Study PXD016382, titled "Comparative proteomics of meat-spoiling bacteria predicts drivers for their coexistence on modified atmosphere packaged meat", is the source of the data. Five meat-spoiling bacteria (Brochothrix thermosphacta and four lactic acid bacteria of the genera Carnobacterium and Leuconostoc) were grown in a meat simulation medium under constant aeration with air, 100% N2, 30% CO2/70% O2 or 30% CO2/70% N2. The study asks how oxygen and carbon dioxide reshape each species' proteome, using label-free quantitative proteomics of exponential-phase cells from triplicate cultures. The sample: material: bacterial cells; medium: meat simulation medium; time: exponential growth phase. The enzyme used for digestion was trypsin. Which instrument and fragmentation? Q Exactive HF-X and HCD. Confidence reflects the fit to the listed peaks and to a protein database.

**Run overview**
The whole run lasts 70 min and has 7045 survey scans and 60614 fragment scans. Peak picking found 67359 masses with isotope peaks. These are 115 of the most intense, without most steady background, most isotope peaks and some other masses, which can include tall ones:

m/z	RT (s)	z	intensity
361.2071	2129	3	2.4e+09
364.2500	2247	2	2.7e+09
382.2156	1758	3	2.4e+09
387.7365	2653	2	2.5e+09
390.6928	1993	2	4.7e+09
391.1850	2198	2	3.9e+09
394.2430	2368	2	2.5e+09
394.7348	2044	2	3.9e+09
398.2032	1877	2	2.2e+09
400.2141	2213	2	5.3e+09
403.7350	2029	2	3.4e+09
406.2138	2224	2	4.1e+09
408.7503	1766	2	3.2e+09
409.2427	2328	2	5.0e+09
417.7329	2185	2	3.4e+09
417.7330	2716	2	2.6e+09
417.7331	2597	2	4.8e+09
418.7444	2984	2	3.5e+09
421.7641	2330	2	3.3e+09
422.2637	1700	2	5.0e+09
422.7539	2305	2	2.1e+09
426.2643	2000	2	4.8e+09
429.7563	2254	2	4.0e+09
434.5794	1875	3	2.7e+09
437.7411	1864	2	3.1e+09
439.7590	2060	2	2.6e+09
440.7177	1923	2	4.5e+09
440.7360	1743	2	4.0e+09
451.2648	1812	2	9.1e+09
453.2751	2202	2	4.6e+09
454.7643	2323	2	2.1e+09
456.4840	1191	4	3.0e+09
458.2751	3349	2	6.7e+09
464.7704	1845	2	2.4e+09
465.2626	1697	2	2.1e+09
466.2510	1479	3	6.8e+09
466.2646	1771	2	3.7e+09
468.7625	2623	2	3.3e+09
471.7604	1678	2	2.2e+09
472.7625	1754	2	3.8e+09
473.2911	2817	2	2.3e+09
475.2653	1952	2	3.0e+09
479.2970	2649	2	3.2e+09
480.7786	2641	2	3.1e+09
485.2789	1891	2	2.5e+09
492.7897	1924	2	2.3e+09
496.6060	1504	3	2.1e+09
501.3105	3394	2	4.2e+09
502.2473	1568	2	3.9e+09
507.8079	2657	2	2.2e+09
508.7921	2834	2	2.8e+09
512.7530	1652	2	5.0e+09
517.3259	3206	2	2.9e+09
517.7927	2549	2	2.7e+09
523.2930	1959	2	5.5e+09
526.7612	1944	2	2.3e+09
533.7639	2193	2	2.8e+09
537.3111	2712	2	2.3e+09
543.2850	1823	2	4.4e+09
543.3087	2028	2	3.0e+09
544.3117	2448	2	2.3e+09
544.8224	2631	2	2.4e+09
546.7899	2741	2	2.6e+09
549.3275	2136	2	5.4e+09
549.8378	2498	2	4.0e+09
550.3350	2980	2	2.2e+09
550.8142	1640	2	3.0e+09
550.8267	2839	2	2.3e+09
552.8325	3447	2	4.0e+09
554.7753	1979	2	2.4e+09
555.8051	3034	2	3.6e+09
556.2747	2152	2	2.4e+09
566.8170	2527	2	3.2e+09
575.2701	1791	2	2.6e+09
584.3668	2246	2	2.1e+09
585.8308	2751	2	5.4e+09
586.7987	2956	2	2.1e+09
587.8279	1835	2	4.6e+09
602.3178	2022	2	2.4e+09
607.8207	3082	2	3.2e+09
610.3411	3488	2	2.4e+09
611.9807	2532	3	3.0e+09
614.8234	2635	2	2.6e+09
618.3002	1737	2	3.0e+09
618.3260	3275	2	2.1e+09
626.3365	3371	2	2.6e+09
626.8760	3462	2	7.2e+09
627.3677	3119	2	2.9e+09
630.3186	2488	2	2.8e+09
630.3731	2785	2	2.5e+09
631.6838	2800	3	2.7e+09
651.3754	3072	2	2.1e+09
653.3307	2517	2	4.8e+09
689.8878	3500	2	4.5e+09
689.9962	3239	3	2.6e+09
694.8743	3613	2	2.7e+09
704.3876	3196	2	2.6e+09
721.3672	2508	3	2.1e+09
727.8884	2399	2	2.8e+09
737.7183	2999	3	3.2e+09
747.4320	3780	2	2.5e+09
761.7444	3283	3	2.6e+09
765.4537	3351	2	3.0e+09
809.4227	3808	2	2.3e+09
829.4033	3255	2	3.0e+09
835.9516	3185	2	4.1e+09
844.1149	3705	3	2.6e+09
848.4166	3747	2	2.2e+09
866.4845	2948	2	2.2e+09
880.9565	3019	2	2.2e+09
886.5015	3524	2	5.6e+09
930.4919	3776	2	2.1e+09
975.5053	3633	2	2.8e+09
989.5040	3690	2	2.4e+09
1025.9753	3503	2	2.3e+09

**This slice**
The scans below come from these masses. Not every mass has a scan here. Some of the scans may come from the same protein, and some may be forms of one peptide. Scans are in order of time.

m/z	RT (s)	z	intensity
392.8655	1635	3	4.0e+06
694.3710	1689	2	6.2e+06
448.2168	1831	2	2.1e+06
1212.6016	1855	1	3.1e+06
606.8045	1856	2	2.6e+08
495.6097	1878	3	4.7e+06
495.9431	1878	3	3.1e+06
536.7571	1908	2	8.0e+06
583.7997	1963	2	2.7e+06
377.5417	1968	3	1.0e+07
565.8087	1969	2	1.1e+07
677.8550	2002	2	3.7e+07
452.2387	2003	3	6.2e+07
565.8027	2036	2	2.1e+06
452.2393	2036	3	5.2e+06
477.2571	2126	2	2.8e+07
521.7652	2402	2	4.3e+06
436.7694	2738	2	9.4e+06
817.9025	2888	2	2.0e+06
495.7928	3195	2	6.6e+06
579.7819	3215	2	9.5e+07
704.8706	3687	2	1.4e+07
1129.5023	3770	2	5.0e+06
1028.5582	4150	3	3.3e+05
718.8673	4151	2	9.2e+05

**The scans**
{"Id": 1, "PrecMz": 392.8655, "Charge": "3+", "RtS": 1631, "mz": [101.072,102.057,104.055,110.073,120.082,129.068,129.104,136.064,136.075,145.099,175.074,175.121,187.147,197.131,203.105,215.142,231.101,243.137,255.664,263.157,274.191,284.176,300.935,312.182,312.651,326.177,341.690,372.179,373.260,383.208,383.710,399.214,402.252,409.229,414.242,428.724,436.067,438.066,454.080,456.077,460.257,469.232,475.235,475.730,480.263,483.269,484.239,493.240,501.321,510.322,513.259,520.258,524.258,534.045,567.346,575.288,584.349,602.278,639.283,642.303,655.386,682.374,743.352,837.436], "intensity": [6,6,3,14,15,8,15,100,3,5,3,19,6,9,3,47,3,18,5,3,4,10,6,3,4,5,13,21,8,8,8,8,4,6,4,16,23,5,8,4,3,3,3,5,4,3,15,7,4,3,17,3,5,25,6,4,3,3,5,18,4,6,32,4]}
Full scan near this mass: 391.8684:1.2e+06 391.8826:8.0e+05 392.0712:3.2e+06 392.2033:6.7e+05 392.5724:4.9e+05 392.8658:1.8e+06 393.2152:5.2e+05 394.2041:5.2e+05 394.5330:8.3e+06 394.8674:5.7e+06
Interpreted peaks: none made
Shortlist: no peptide assigned

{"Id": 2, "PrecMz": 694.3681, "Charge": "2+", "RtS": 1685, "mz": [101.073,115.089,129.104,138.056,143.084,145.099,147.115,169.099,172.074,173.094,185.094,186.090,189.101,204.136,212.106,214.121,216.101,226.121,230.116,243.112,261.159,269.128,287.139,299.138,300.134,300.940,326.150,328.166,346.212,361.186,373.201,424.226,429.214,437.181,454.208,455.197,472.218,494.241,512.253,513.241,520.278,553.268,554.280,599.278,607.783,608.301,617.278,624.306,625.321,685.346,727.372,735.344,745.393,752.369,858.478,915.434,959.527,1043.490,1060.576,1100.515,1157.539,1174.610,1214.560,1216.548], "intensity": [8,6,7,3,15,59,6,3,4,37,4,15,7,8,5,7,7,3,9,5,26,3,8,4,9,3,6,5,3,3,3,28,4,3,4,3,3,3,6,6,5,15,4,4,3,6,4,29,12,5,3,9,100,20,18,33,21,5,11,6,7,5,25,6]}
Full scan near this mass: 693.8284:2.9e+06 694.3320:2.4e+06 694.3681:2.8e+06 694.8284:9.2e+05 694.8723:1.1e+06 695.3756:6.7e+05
Interpreted peaks: [(147.115, "y1 +K"), (346.212, "y4 +GAA"), (520.278, "y6 +SS"), (745.393, "y8 +PQ"), (373.201, "y8²⁺"), (858.478, "y9 +L"), (959.527, "y10 +T"), (1060.576, "y11 +T"), (1174.610, "y12 +N"), (143.084, "b2 +AA"), (214.121, "b3 +A"), (328.166, "b4 +N"), (429.214, "b5 +T"), (129.104, "y1-H2O"), (512.253, "b6-H2O"), (513.241, "b6-NH3"), (115.089, "a2"), (216.101, "internal-SGA"), (269.128, "internal-ANT-H2O"), (287.139, "internal-ANT"), (101.073, "imm Q")]
Shortlist:
- AAANTTLPQSSGAAK 0.75
- something unlisted 0.25

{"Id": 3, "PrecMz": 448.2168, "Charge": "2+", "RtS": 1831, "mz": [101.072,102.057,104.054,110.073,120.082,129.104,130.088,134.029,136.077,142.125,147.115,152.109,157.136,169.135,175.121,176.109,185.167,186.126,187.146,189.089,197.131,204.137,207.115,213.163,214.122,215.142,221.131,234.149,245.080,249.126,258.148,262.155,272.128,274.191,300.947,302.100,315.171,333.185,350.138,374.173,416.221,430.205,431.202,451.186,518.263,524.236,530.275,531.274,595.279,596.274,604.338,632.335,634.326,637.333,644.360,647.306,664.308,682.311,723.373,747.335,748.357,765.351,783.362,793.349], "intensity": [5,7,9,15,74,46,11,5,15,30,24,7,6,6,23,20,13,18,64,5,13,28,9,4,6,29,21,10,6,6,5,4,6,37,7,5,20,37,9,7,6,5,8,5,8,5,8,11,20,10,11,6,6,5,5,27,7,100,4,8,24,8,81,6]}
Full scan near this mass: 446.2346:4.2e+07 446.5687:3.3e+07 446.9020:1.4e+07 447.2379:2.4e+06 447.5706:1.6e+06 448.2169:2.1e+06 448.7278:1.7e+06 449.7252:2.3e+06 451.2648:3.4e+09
Interpreted peaks: [(175.121, "y1 +R"), (274.191, "y2 +V"), (518.263, "y4 +ED"), (647.306, "y5 +E"), (748.357, "y6 +T"), (249.126, "b2 +FT"), (221.131, "a2"), (102.057, "imm E"), (120.082, "imm F")]
Shortlist:
- FTEEDVR 0.98
Source protein: DNA gyrase subunit A (gyrA, A0ABP2B7P3)

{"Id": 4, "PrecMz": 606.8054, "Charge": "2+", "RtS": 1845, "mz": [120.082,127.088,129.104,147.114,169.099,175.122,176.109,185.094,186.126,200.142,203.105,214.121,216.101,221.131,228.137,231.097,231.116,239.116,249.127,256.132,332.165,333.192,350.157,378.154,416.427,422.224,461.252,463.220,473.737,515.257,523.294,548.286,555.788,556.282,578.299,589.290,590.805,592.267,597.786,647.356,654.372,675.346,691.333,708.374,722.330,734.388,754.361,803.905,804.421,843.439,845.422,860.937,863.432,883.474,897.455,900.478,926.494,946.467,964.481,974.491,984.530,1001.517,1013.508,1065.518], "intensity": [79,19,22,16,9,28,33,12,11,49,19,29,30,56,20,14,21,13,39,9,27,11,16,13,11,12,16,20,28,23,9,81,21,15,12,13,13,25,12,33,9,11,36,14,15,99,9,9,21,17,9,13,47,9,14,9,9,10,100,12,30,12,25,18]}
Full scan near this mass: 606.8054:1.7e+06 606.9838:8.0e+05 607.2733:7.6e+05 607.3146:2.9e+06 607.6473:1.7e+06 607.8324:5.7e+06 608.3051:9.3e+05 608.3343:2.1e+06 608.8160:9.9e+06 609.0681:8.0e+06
Interpreted peaks: [(175.122, "y1 +R"), (333.192, "y3 +TG"), (461.252, "y4 +Q"), (548.286, "y5 +S"), (647.356, "y6 +V"), (734.388, "y7 +S"), (863.432, "y8 +E"), (964.481, "y9 +T"), (249.127, "b2 +FT"), (845.422, "y8-H2O"), (946.467, "y9-H2O"), (473.737, "y9-H2O²⁺"), (231.116, "b2-H2O"), (332.165, "b3-H2O"), (221.131, "a2"), (185.094, "internal-TT-H2O"), (203.105, "internal-TT"), (216.101, "internal-SQ"), (120.082, "imm F")]
Shortlist:
- FTTESVSQTGR 0.99
Source protein: DNA gyrase subunit A (gyrA, A0ABP2B7P3)

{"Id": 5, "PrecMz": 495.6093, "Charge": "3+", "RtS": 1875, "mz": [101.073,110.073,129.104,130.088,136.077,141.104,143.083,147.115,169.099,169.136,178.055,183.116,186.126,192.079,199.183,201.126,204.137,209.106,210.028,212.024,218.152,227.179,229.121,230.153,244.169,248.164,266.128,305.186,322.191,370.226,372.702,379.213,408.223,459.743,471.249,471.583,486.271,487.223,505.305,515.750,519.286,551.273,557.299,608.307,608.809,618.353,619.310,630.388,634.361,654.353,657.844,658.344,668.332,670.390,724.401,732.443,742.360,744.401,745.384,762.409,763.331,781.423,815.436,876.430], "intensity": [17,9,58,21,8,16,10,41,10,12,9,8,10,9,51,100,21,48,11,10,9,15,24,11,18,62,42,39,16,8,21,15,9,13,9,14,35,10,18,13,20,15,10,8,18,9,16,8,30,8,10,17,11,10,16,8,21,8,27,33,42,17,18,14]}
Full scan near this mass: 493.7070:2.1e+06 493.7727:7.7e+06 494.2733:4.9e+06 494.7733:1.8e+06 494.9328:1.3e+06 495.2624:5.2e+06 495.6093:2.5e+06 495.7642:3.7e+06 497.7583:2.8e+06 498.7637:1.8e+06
Interpreted peaks: [(147.115, "y1 +K"), (619.310, "y5"), (815.436, "y7 +PV"), (408.223, "y7²⁺"), (557.299, "b5"), (670.390, "b6 +I"), (129.104, "y1-H2O"), (130.088, "y1-NH3"), (101.073, "imm Q")]
Shortlist:
- IADKEIPVENTQK 0.65
- something unlisted 0.35
Source protein: Nucleoid-associated protein (C122C_1546, A0A9Q3SWY7), if the peptide is right

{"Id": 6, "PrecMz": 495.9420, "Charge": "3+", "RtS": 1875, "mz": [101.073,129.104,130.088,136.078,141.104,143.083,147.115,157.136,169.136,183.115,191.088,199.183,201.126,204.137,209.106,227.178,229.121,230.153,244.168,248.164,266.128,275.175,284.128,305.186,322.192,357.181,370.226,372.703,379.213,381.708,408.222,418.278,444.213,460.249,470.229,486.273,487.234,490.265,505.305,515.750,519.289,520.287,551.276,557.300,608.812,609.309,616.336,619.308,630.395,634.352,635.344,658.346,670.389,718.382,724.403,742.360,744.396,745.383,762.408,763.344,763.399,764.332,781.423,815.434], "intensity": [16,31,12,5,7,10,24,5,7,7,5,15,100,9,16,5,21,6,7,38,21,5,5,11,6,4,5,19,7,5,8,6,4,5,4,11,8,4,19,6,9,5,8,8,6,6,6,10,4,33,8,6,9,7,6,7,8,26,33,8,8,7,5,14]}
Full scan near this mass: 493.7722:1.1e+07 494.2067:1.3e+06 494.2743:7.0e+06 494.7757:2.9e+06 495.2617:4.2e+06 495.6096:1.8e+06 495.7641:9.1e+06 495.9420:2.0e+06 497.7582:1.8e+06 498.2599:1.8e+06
Interpreted peaks: [(147.115, "y1 +K"), (275.175, "y2 +Q"), (490.265, "y4 +NT"), (619.308, "y5 +E"), (718.382, "y6 +V"), (815.434, "y7 +P"), (408.222, "y7²⁺"), (557.300, "b5"), (670.389, "b6 +I"), (129.104, "y1-H2O"), (130.088, "y1-NH3"), (520.287, "y9-H2O²⁺"), (157.136, "a2"), (101.073, "imm Q")]
Shortlist:
- IADKEIPVENTQK with an M+1 precursor 0.90
Source protein: Nucleoid-associated protein (C122C_1546, A0A9Q3SWY7)

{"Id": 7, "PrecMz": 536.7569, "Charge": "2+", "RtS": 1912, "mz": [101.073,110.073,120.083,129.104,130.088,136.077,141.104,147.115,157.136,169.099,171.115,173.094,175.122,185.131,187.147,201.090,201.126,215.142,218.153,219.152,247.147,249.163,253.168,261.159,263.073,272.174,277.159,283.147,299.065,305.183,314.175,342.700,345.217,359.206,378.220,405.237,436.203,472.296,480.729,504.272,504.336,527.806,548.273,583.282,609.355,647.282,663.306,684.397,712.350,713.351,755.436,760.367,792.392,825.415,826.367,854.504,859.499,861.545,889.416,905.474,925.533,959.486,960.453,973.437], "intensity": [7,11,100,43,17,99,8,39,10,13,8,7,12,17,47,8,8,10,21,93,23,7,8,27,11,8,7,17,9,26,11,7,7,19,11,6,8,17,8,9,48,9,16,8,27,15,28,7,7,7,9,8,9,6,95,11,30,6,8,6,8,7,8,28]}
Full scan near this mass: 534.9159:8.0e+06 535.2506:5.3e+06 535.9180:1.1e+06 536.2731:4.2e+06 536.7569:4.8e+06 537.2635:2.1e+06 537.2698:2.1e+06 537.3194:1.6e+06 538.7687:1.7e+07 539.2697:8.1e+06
Interpreted peaks: [(147.115, "y1 +K"), (218.153, "y2 +A"), (305.183, "y3 +S"), (548.273, "y5 +NE"), (663.306, "y6 +D"), (826.367, "y7 +Y"), (973.437, "y8 +F"), (247.147, "b2 +VF"), (129.104, "y1-H2O"), (130.088, "y1-NH3"), (201.126, "y2-NH3"), (219.152, "a2"), (120.083, "imm F"), (136.077, "imm Y")]
Shortlist:
- VFYDNESAK 0.99
Source protein: Nucleoid-associated protein (C122C_1546, A0A9Q3SWY7)

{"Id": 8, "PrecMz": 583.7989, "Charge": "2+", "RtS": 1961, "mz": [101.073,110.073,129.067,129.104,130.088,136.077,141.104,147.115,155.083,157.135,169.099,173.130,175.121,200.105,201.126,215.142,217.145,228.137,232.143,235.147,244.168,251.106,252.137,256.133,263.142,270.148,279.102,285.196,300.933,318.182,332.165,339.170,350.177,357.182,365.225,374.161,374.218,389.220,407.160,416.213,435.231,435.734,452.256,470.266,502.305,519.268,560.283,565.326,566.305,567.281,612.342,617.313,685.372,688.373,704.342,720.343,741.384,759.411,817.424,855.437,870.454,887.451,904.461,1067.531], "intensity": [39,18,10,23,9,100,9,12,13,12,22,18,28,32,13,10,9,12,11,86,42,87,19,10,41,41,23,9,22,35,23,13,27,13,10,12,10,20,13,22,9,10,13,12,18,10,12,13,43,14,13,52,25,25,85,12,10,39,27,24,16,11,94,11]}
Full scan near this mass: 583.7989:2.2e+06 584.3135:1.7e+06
Interpreted peaks: [(175.121, "y1 +R"), (374.218, "y3 +AQ"), (560.283, "y5 +GE"), (617.313, "y6 +G"), (704.342, "y7 +S"), (817.424, "y8 +L"), (904.461, "y9 +S"), (1067.531, "y10 +Y"), (263.142, "b2 +VY"), (350.177, "b3 +S"), (332.165, "b3-H2O"), (235.147, "a2"), (101.073, "imm Q"), (136.077, "imm Y")]
Shortlist:
- VYSLSGGEAQR 0.95
Source protein: ATP-binding cassette domain-containing protein (KIJ12_03695, A0A9Q3XU01)

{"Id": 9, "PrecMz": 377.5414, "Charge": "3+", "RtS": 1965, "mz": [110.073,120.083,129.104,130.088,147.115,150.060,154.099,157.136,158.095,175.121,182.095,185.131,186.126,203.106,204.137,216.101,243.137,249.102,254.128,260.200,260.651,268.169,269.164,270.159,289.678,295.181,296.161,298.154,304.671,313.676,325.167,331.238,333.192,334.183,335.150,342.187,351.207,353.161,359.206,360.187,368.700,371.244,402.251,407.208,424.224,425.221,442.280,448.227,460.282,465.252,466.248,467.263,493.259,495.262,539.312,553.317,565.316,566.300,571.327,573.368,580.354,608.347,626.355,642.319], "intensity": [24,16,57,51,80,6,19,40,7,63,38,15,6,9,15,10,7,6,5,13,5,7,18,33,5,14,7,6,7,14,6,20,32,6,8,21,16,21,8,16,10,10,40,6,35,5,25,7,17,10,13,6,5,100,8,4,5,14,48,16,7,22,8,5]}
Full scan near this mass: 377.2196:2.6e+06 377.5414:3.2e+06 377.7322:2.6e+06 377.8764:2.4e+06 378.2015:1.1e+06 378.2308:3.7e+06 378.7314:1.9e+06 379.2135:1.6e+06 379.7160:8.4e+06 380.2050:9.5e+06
Interpreted peaks: [(147.115, "y1 +K"), (204.137, "y2 +G"), (351.207, "y3 +F"), (465.252, "y4 +N"), (566.300, "y5 +T"), (333.192, "y6²⁺ +V"), (216.101, "b2 +SQ"), (353.161, "b3 +H"), (466.248, "b4 +L"), (565.316, "b5 +V"), (129.104, "y1-H2O"), (130.088, "y1-NH3"), (186.126, "y2-H2O"), (334.183, "y3-NH3"), (335.150, "b3-H2O"), (325.167, "a3"), (110.073, "imm H"), (120.083, "imm F")]
Shortlist:
- SQHLVTNFGK 0.99
Source protein: CDP-diacylglycerol--glycerol-3-phosphate 3-phosphatidyltransferase (pgsA, A0A9Q3XTU2)

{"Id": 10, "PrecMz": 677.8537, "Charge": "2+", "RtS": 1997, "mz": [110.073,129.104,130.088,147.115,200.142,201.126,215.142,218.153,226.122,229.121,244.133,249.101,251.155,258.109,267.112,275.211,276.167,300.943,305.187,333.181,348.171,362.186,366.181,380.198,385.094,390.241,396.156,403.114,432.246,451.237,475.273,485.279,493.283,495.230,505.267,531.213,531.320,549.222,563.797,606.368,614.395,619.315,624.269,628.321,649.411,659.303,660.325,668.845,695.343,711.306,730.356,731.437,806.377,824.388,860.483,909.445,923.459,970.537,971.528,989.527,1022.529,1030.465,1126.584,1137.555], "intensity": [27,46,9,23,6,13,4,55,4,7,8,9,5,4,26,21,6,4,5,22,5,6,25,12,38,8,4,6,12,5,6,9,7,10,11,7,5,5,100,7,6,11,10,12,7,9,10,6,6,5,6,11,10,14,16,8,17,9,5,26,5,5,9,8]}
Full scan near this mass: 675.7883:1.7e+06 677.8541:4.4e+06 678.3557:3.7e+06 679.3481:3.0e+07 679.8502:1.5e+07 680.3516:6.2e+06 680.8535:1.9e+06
Interpreted peaks: [(147.115, "y1 +K"), (218.153, "y2 +A"), (333.181, "y3 +D"), (432.246, "y4 +V"), (531.320, "y5 +V"), (731.437, "y7 +SL"), (860.483, "y8 +E"), (989.527, "y9 +E"), (1126.584, "y10 +H"), (563.797, "y10²⁺"), (628.321, "y11²⁺ +E"), (229.121, "b2 +VE"), (366.181, "b3 +H"), (495.230, "b4 +E"), (624.269, "b5 +E"), (711.306, "b6 +S"), (824.388, "b7 +L"), (923.459, "b8 +V"), (1022.529, "b9 +V"), (1137.555, "b10 +D"), (129.104, "y1-H2O"), (130.088, "y1-NH3"), (200.142, "y2-H2O"), (619.315, "y11-H2O²⁺"), (348.171, "b3-H2O"), (806.377, "b7-H2O"), (201.126, "a2"), (668.845, "precursor-H2O²⁺"), (249.101, "internal-EH-H2O"), (267.112, "internal-EH"), (396.156, "internal-EHE"), (110.073, "imm H")]
Shortlist:
- VEHEESLVVDAK 0.99
Source protein: DNA gyrase subunit A (gyrA, A0ABP2B7P3)

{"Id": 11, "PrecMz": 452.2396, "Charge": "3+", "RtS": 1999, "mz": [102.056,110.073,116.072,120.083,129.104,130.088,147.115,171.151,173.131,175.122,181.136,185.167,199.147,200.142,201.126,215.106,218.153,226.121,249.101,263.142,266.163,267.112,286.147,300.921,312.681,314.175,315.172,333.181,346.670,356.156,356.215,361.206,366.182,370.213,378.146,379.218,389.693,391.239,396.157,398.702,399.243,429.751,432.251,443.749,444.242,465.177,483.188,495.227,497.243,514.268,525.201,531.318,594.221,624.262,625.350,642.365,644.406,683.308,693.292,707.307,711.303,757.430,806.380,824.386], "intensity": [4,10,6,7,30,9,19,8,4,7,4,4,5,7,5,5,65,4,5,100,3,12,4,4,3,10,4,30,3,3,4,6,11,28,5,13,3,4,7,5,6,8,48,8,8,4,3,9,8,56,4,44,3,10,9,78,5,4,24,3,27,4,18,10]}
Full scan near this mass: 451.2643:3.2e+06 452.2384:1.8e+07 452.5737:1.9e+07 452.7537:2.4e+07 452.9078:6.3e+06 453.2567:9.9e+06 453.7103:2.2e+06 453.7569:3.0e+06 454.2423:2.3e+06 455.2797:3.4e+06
The same neutral mass as scan 10, in a different charge state and at about the same time. The peaks in common include scan 10's b4, b6, b7, y1, y2, y3, y4 and y5.
Interpreted peaks: [(147.115, "y1 +K"), (218.153, "y2 +A"), (333.181, "y3 +D"), (432.251, "y4 +V"), (531.318, "y5 +V"), (266.163, "y5²⁺"), (644.406, "y6 +L"), (366.182, "b3 +VEH"), (495.227, "b4 +E"), (711.303, "b6 +ES"), (356.156, "b6²⁺"), (824.386, "b7 +L"), (129.104, "y1-H2O"), (130.088, "y1-NH3"), (200.142, "y2-H2O"), (315.172, "y3-H2O"), (693.292, "b6-H2O"), (806.380, "b7-H2O"), (201.126, "a2"), (683.308, "a6"), (171.151, "internal-VV-CO"), (199.147, "internal-VV"), (215.106, "internal-VD"), (249.101, "internal-EH-H2O"), (267.112, "internal-EH"), (314.175, "internal-VVD"), (378.146, "internal-EHE-H2O"), (396.157, "internal-EHE"), (483.188, "internal-HEES"), (525.201, "internal-EHEE"), (102.056, "imm E"), (110.073, "imm H")]
Shortlist:
- VEHEESLVVDAK 0.99
Source protein: DNA gyrase subunit A (gyrA, A0ABP2B7P3)

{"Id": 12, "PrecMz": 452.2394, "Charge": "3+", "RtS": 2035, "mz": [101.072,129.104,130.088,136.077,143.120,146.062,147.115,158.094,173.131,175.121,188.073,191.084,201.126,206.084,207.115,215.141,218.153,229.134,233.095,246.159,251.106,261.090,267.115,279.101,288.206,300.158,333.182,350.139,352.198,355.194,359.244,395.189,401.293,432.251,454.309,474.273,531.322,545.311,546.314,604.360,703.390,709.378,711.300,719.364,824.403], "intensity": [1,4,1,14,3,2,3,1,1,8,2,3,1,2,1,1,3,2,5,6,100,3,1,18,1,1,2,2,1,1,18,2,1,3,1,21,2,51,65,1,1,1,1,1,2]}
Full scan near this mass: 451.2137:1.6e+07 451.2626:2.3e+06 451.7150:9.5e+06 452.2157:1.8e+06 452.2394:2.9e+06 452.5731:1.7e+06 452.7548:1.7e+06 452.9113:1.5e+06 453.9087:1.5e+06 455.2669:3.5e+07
The same precursor as scan 11. The peaks in common include that scan's b6, y1, y2, y3, y4 and y5.
Interpreted peaks: [(147.115, "y1 +K"), (218.153, "y2 +A"), (333.182, "y3 +D"), (432.251, "y4 +V"), (531.322, "y5 +V"), (711.300, "b6"), (129.104, "y1-H2O"), (130.088, "y1-NH3"), (201.126, "a2")]
Shortlist:
- VEHEESLVVDAK 0.90
Source protein: DNA gyrase subunit A (gyrA, A0ABP2B7P3)

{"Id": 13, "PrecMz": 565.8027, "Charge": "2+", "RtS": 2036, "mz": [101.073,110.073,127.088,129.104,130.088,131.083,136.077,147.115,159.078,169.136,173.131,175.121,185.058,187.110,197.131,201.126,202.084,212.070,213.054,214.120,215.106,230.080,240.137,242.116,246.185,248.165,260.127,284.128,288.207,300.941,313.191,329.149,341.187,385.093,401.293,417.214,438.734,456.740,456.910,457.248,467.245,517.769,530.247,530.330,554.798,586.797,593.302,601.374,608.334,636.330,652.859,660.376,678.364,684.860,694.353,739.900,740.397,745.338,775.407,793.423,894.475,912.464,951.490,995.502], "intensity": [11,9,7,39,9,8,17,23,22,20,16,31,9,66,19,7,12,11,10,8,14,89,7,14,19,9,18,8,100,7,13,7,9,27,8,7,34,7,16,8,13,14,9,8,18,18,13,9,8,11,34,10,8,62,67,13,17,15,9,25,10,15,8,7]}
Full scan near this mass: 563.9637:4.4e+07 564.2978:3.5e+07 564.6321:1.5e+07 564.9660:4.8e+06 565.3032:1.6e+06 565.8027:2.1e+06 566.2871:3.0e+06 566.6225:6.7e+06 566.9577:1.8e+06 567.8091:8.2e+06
Interpreted peaks: none made
Shortlist: none found

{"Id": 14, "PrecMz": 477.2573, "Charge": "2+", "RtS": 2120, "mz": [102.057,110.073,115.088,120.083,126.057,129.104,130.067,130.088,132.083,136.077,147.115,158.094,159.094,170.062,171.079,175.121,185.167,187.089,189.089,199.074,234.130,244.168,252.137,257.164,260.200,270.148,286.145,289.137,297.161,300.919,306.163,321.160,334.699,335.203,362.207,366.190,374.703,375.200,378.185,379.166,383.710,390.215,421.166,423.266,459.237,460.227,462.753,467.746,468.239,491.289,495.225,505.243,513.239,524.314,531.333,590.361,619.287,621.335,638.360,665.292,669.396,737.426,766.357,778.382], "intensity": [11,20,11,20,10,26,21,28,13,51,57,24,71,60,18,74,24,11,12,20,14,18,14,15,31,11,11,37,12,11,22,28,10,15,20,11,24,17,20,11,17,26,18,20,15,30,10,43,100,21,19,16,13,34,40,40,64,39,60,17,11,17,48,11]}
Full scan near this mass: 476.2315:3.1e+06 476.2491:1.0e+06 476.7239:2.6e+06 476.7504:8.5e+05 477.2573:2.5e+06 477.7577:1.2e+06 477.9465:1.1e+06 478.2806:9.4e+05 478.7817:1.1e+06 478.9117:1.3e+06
Interpreted peaks: [(147.115, "y1 +K"), (260.200, "y2 +I"), (423.266, "y3 +Y"), (524.314, "y4 +T"), (638.360, "y5 +N"), (737.426, "y6 +V"), (129.104, "y1-H2O"), (130.088, "y1-NH3"), (621.335, "y5-NH3"), (199.074, "b2-H2O"), (513.239, "b5-H2O"), (102.057, "a1"), (189.089, "a2"), (379.166, "internal-NTY"), (136.077, "imm Y")]
Shortlist:
- ESVNTYIK 0.99
Source protein: Amino acid permease (C122C_0186, A0A9Q3SX83)
Further peaks fit a co-eluting peptide: WFNDSQR/2 at m/z 476.72, with y1 175.121, y3 390.215, y4 505.243, y5 619.287, y6 766.357

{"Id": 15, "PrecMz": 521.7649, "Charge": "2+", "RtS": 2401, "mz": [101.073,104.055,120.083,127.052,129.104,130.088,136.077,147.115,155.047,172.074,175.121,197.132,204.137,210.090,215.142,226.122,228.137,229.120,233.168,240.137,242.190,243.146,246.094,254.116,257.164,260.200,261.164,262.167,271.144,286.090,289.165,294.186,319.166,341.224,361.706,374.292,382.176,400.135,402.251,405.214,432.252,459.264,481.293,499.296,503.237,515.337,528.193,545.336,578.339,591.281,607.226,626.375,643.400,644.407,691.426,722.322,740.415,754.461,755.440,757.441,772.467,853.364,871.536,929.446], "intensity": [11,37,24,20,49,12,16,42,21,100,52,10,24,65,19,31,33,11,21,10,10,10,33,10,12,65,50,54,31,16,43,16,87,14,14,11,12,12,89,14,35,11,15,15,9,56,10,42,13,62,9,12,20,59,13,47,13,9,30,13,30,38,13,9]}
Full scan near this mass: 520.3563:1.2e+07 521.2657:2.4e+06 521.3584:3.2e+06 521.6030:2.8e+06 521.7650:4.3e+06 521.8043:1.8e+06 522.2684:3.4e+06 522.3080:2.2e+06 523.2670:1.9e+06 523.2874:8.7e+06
Interpreted peaks: [(175.121, "y1 +R"), (289.165, "y2 +N"), (402.251, "y3 +L"), (515.337, "y4 +I"), (643.400, "y5 +Q"), (757.441, "y6 +N"), (155.047, "b2 +D[Dehydrated]G"), (286.090, "b3 +M"), (400.135, "b4 +N"), (528.193, "b5 +Q"), (626.375, "y5-NH3"), (740.415, "y6-NH3"), (127.052, "a2"), (341.224, "internal-ILN"), (101.073, "imm Q"), (104.055, "imm M")]
Shortlist:
- D[Dehydrated]GMNQILNR 0.90
Source protein: Asp23/Gls24 family envelope stress response protein (C122C_1903, A0A9Q3XTZ2)

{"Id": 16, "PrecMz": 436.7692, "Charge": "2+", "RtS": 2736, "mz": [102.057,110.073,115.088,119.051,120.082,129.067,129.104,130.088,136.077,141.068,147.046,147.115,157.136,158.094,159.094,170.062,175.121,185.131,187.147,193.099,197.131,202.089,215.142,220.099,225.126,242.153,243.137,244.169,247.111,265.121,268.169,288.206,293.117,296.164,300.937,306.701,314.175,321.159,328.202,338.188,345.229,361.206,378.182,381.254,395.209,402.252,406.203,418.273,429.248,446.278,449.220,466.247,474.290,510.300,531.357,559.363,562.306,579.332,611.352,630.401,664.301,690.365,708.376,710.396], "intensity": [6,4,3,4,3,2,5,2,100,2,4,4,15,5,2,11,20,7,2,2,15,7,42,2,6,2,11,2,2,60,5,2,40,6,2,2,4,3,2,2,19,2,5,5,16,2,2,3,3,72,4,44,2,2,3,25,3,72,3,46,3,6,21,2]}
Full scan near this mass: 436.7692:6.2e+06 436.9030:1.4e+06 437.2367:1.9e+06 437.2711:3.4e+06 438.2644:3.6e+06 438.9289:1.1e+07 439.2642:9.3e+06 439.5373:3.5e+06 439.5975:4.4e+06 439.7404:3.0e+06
Interpreted peaks: [(175.121, "y1 +R"), (288.206, "y2 +L"), (345.229, "y3 +G"), (446.278, "y4 +T"), (559.363, "y5 +I"), (630.401, "y6 +A"), (243.137, "b2 +EL"), (314.175, "b3 +A"), (158.094, "y1-NH3"), (328.202, "y3-NH3"), (429.248, "y4-NH3"), (306.701, "y6-H2O²⁺"), (225.126, "b2-H2O"), (296.164, "b3-H2O"), (510.300, "b5-H2O"), (102.057, "a1"), (215.142, "a2")]
Shortlist:
- ELAITGLR 0.99
Source protein: CDP-diacylglycerol--glycerol-3-phosphate 3-phosphatidyltransferase (pgsA, A0A9Q3XTU2)

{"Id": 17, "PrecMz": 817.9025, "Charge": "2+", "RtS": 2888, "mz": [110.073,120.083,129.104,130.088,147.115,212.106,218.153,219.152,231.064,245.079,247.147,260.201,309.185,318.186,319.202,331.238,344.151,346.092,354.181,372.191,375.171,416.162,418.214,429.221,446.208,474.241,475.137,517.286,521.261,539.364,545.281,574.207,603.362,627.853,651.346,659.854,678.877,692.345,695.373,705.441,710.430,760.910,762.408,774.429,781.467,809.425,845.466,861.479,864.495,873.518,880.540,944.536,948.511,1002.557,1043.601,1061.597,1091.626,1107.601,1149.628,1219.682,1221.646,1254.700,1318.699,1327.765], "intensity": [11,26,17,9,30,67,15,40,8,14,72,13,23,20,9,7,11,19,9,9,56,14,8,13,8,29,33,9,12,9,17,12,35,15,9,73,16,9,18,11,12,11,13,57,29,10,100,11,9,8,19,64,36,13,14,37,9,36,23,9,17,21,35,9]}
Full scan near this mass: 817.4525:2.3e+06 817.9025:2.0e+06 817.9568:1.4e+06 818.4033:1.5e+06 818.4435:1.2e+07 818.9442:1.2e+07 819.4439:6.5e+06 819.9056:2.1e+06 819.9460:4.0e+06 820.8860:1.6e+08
Interpreted peaks: [(147.115, "y1 +K"), (521.261, "y5"), (762.408, "y7 +QI"), (861.479, "y8 +V"), (948.511, "y9 +S"), (1061.597, "y10 +L"), (231.064, "b2 +DD"), (346.092, "b3 +D"), (475.137, "b4 +E"), (574.207, "b5 +V"), (129.104, "y1-H2O"), (130.088, "y1-NH3")]
Shortlist:
- DDDEVLSVQITDGTK 0.99
Source protein: DNA gyrase subunit A (gyrA, A0ABP2B7P3)
Further peaks fit a co-eluting peptide: VFAPNYVAGNPM[Oxidation]VLK/2 at m/z 818.44, with b2 247.147, y2 260.201, b3 318.186, y5 603.362, b6 692.345, y7 774.429, y8 845.466, y9 944.536, y10 1107.601, y11 1221.646, y12 1318.699

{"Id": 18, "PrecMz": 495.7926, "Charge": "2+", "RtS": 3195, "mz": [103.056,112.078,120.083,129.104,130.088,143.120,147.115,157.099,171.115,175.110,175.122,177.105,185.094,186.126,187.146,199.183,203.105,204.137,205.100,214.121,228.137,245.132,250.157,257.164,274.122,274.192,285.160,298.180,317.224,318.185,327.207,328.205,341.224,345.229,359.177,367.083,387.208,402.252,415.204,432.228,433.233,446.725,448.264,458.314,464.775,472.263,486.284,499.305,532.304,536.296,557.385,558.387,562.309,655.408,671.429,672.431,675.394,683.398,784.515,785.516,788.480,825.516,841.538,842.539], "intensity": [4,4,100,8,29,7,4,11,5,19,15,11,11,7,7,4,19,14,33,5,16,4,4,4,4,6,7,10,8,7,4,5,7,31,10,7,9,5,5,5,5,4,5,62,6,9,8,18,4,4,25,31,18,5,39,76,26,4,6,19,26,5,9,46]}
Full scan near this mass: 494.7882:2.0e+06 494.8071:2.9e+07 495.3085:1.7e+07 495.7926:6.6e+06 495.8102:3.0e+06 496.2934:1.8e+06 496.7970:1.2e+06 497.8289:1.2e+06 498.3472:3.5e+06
Interpreted peaks: [(147.115, "y1 +K"), (204.137, "y2 +G"), (317.224, "y3 +I"), (448.264, "y4 +M"), (562.309, "y5 +N"), (675.394, "y6 +L"), (788.480, "y7 +L"), (203.105, "b2 +TT"), (129.104, "y1-H2O"), (130.088, "y1-NH3"), (186.126, "y2-H2O"), (185.094, "b2-H2O"), (298.180, "b3-H2O"), (175.110, "a2"), (341.224, "internal-LLN"), (359.177, "internal-LNM"), (472.263, "internal-LLNM")]
Shortlist:
- TTLLNMIGK 0.99
Source protein: ATP-binding cassette domain-containing protein (KIJ12_03695, A0A9Q3XU01)
Further peaks fit a co-eluting peptide: FGLNVIAVR/2 at m/z 494.81, with y1 175.122, b2 205.100, y2 274.192, b3 318.185, y3 345.229, b4 432.228, y4 458.314, y5 557.385, y6 671.429, y7 784.515, y8 841.538

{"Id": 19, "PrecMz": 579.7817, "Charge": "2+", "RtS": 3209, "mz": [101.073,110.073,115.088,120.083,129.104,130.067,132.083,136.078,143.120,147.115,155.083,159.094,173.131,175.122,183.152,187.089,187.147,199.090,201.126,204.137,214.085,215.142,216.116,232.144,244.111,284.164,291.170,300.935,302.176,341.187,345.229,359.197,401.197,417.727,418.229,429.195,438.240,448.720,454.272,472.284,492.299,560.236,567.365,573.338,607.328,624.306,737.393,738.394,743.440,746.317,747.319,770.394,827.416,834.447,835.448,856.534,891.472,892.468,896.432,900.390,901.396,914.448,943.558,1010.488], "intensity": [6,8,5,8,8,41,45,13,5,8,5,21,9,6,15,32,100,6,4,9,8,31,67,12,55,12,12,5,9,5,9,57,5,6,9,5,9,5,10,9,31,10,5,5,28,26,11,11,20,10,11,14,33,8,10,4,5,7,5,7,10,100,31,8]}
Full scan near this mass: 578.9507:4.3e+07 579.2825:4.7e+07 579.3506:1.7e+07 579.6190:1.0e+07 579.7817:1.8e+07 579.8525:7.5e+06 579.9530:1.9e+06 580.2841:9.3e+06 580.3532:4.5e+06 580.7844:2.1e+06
Interpreted peaks: none made
Shortlist: unidentified

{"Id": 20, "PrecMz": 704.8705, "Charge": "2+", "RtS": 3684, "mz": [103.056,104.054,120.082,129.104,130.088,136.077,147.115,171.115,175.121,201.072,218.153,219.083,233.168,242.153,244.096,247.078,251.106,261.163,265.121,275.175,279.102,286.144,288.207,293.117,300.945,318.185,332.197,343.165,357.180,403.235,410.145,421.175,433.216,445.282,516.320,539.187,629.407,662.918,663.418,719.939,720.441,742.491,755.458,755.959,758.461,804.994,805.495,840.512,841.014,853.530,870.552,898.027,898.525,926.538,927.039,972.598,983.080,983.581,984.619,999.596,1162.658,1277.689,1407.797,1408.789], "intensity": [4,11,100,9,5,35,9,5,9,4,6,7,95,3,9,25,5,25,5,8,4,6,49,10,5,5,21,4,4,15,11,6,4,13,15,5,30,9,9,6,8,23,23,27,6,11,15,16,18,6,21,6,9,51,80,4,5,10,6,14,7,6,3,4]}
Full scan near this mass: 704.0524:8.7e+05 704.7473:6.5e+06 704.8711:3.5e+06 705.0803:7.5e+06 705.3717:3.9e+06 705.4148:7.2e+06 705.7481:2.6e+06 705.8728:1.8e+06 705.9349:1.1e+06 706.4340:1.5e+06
Interpreted peaks: [(175.121, "y1 +R"), (288.207, "y2 +L"), (403.235, "y3 +D"), (516.320, "y4 +I"), (629.407, "y5 +L"), (742.491, "y6 +L"), (870.552, "y7 +Q"), (999.596, "y8 +E"), (1162.658, "y9 +Y"), (1277.689, "y10 +D"), (247.078, "b2 +MD"), (410.145, "b3 +Y"), (539.187, "b4 +E"), (853.530, "y7-NH3"), (219.083, "a2"), (421.175, "internal-YEQ"), (104.054, "imm M"), (136.077, "imm Y")]
Shortlist:
- MDYEQLLIDLR 0.99
Source protein: Uncharacterized protein (C122C_0484, A0A9Q3SYI4)
Further peaks fit a co-eluting peptide: FLGDAVANPVRPFVAIIGGAK/3 at m/z 704.75, with y1 147.115, y2 218.153, b2 261.163, y3 275.175, b3 318.185, y4 332.197, b4 433.216, y5 445.282, y10 972.598

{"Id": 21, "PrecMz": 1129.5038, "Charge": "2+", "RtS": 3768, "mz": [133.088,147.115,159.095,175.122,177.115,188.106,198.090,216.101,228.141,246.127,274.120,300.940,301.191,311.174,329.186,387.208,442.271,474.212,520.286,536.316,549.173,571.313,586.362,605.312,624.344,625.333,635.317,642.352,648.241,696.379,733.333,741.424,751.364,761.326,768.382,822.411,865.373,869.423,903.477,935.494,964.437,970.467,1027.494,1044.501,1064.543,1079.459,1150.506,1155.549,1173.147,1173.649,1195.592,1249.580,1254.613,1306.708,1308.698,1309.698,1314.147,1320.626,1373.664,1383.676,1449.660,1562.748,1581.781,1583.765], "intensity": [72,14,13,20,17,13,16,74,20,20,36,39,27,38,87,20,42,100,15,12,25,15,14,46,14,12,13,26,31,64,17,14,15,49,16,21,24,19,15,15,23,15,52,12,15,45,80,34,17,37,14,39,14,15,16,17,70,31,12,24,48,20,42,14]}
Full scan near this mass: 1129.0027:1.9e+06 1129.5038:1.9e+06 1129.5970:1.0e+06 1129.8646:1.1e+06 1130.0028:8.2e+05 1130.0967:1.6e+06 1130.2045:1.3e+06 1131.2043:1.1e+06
Interpreted peaks: none made
Shortlist: no confident match

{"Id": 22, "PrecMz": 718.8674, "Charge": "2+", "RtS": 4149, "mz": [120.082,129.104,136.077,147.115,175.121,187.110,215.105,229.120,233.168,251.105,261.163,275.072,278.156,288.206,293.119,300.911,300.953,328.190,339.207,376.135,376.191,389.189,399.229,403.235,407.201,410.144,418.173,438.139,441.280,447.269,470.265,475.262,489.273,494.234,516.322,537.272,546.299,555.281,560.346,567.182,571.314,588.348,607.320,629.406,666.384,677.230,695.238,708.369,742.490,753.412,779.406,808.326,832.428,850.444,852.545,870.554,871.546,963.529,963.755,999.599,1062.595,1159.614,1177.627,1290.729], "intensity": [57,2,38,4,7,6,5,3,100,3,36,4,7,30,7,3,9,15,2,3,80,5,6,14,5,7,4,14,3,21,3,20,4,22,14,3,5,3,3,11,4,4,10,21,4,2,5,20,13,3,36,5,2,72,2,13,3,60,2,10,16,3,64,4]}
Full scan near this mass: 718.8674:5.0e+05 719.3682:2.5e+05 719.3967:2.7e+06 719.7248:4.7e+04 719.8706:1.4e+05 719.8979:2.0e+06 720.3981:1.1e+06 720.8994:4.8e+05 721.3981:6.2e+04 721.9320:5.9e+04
Against scan 20, the neutral mass is about 27.99 Da heavier. Shared peaks include scan 20's y1, y2, y3, y4, y5, y6, y7 and y8. Moved by the same mass: that scan's b2 to 275.072, b3 to 438.139, b4 to 567.182.
Interpreted peaks: [(175.121, "y1 +R"), (288.206, "y2 +L"), (403.235, "y3 +D"), (516.322, "y4 +I"), (629.406, "y5 +L"), (742.490, "y6 +L"), (870.554, "y7 +Q"), (999.599, "y8 +E"), (275.072, "b2 +[Formyl]-MD"), (438.139, "b3 +Y"), (567.182, "b4 +E"), (695.238, "b5 +Q"), (808.326, "b6 +L"), (852.545, "y7-H2O"), (677.230, "b5-H2O"), (410.144, "a3"), (136.077, "imm Y")]
Shortlist:
- [Formyl]-MDYEQLLIDLR 0.85
- something unlisted 0.15
Source protein: Uncharacterized protein (C122C_0484, A0A9Q3SYI4)

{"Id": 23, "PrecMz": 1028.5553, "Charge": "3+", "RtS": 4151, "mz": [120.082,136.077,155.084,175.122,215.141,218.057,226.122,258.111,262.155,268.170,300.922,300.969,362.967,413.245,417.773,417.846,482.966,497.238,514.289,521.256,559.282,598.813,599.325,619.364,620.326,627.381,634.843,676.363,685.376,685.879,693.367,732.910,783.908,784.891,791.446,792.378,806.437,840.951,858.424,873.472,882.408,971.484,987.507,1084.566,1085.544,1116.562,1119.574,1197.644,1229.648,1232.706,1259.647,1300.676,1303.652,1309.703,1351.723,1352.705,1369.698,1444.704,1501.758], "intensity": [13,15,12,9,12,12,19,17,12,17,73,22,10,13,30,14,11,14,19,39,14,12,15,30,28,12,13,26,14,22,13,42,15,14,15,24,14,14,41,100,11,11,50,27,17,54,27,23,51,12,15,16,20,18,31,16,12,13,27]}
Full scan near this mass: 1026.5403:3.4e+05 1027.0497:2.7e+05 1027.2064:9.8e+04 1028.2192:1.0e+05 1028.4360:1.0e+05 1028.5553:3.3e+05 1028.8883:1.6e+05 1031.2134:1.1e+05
Interpreted peaks: [(175.122, "y1 +R"), (262.155, "y2 +S"), (521.256, "y5 +GMA"), (620.326, "y6 +V"), (873.472, "y9 +PGV"), (987.507, "y10 +N"), (1116.562, "y11 +E"), (1229.648, "y12 +I"), (1300.676, "y13 +A"), (1501.758, "y16 +GGS"), (413.245, "b4"), (514.289, "b5 +T"), (627.381, "b6 +I"), (1084.566, "b10"), (1197.644, "b11 +I"), (1369.698, "y14-H2O"), (1351.723, "b13-H2O"), (1352.705, "b13-NH3"), (155.084, "internal-PG"), (215.141, "internal-IT")]
Shortlist:
- IGEITIENDVIATIVGGSAIENPGVVGMASR with an M+1 precursor 0.99
Source protein: Asp23/Gls24 family envelope stress response protein (C122C_1903, A0A9Q3XTZ2)

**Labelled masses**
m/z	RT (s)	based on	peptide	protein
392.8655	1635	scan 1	unknown	-
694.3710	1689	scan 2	AAANTTLPQSSGAAK (uncertain)	-
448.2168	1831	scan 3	FTEEDVR	gyrA
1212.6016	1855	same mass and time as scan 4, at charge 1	FTTESVSQTGR	gyrA
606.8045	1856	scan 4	FTTESVSQTGR	gyrA
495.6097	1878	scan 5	IADKEIPVENTQK (uncertain)	Nucleoid-associated protein (A0A9Q3SWY7), if the peptide is right
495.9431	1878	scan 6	IADKEIPVENTQK with an M+1 precursor	Nucleoid-associated protein (A0A9Q3SWY7)
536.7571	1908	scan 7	VFYDNESAK	Nucleoid-associated protein (A0A9Q3SWY7)
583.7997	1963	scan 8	VYSLSGGEAQR	ATP-binding cassette domain-containing protein (A0A9Q3XU01)
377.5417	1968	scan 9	SQHLVTNFGK	pgsA
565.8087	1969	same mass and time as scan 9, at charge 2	SQHLVTNFGK	pgsA
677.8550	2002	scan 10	VEHEESLVVDAK	gyrA
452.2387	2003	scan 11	VEHEESLVVDAK	gyrA
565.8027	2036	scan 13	unknown	-
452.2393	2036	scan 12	VEHEESLVVDAK	gyrA
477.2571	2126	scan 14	ESVNTYIK	Amino acid permease (A0A9Q3SX83)
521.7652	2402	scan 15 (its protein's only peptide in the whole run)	D[Dehydrated]GMNQILNR	Asp23/Gls24 family envelope stress response protein (A0A9Q3XTZ2) (rests on one peptide)
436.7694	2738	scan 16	ELAITGLR	pgsA
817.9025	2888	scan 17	DDDEVLSVQITDGTK	gyrA
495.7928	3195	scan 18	TTLLNMIGK	ATP-binding cassette domain-containing protein (A0A9Q3XU01)
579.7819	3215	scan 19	unknown	-
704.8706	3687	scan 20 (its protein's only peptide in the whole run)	MDYEQLLIDLR	Uncharacterized protein (A0A9Q3SYI4) (rests on one peptide)
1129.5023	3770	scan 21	unknown	-
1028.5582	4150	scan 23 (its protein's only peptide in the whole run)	IGEITIENDVIATIVGGSAIENPGVVGMASR with an M+1 precursor	Asp23/Gls24 family envelope stress response protein (A0A9Q3XTZ2) (rests on one peptide)
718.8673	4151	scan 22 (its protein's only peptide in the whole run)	[Formyl]-MDYEQLLIDLR	Uncharacterized protein (A0A9Q3SYI4) (rests on one peptide)

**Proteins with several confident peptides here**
- Scans 3, 4, 10, 11, 12 and 17: 4 peptides of DNA gyrase subunit A (gyrA, A0ABP2B7P3). These scans cover residues 647-661, 675-681, 776-786 and 808-819 of its 851 residues.
- Scans 6 and 7: 2 peptides of Nucleoid-associated protein (C122C_1546, A0A9Q3SWY7). These scans cover residues 242-250 and 261-273 of its 330 residues. Scan 5 may belong here too.
- Scans 8 and 18: 2 peptides of ATP-binding cassette domain-containing protein (KIJ12_03695, A0A9Q3XU01). These scans cover residues 41-49 and 132-142 of its 207 residues.
- Scans 9 and 16: 2 peptides of CDP-diacylglycerol--glycerol-3-phosphate 3-phosphatidyltransferase (pgsA, A0A9Q3XTU2). These scans cover residues 65-74 and 110-117 of its 193 residues.
- Scans 15 and 23: 2 peptides of Asp23/Gls24 family envelope stress response protein (C122C_1903, A0A9Q3XTZ2). These scans cover residues 9-39 and 44-52 of its 119 residues.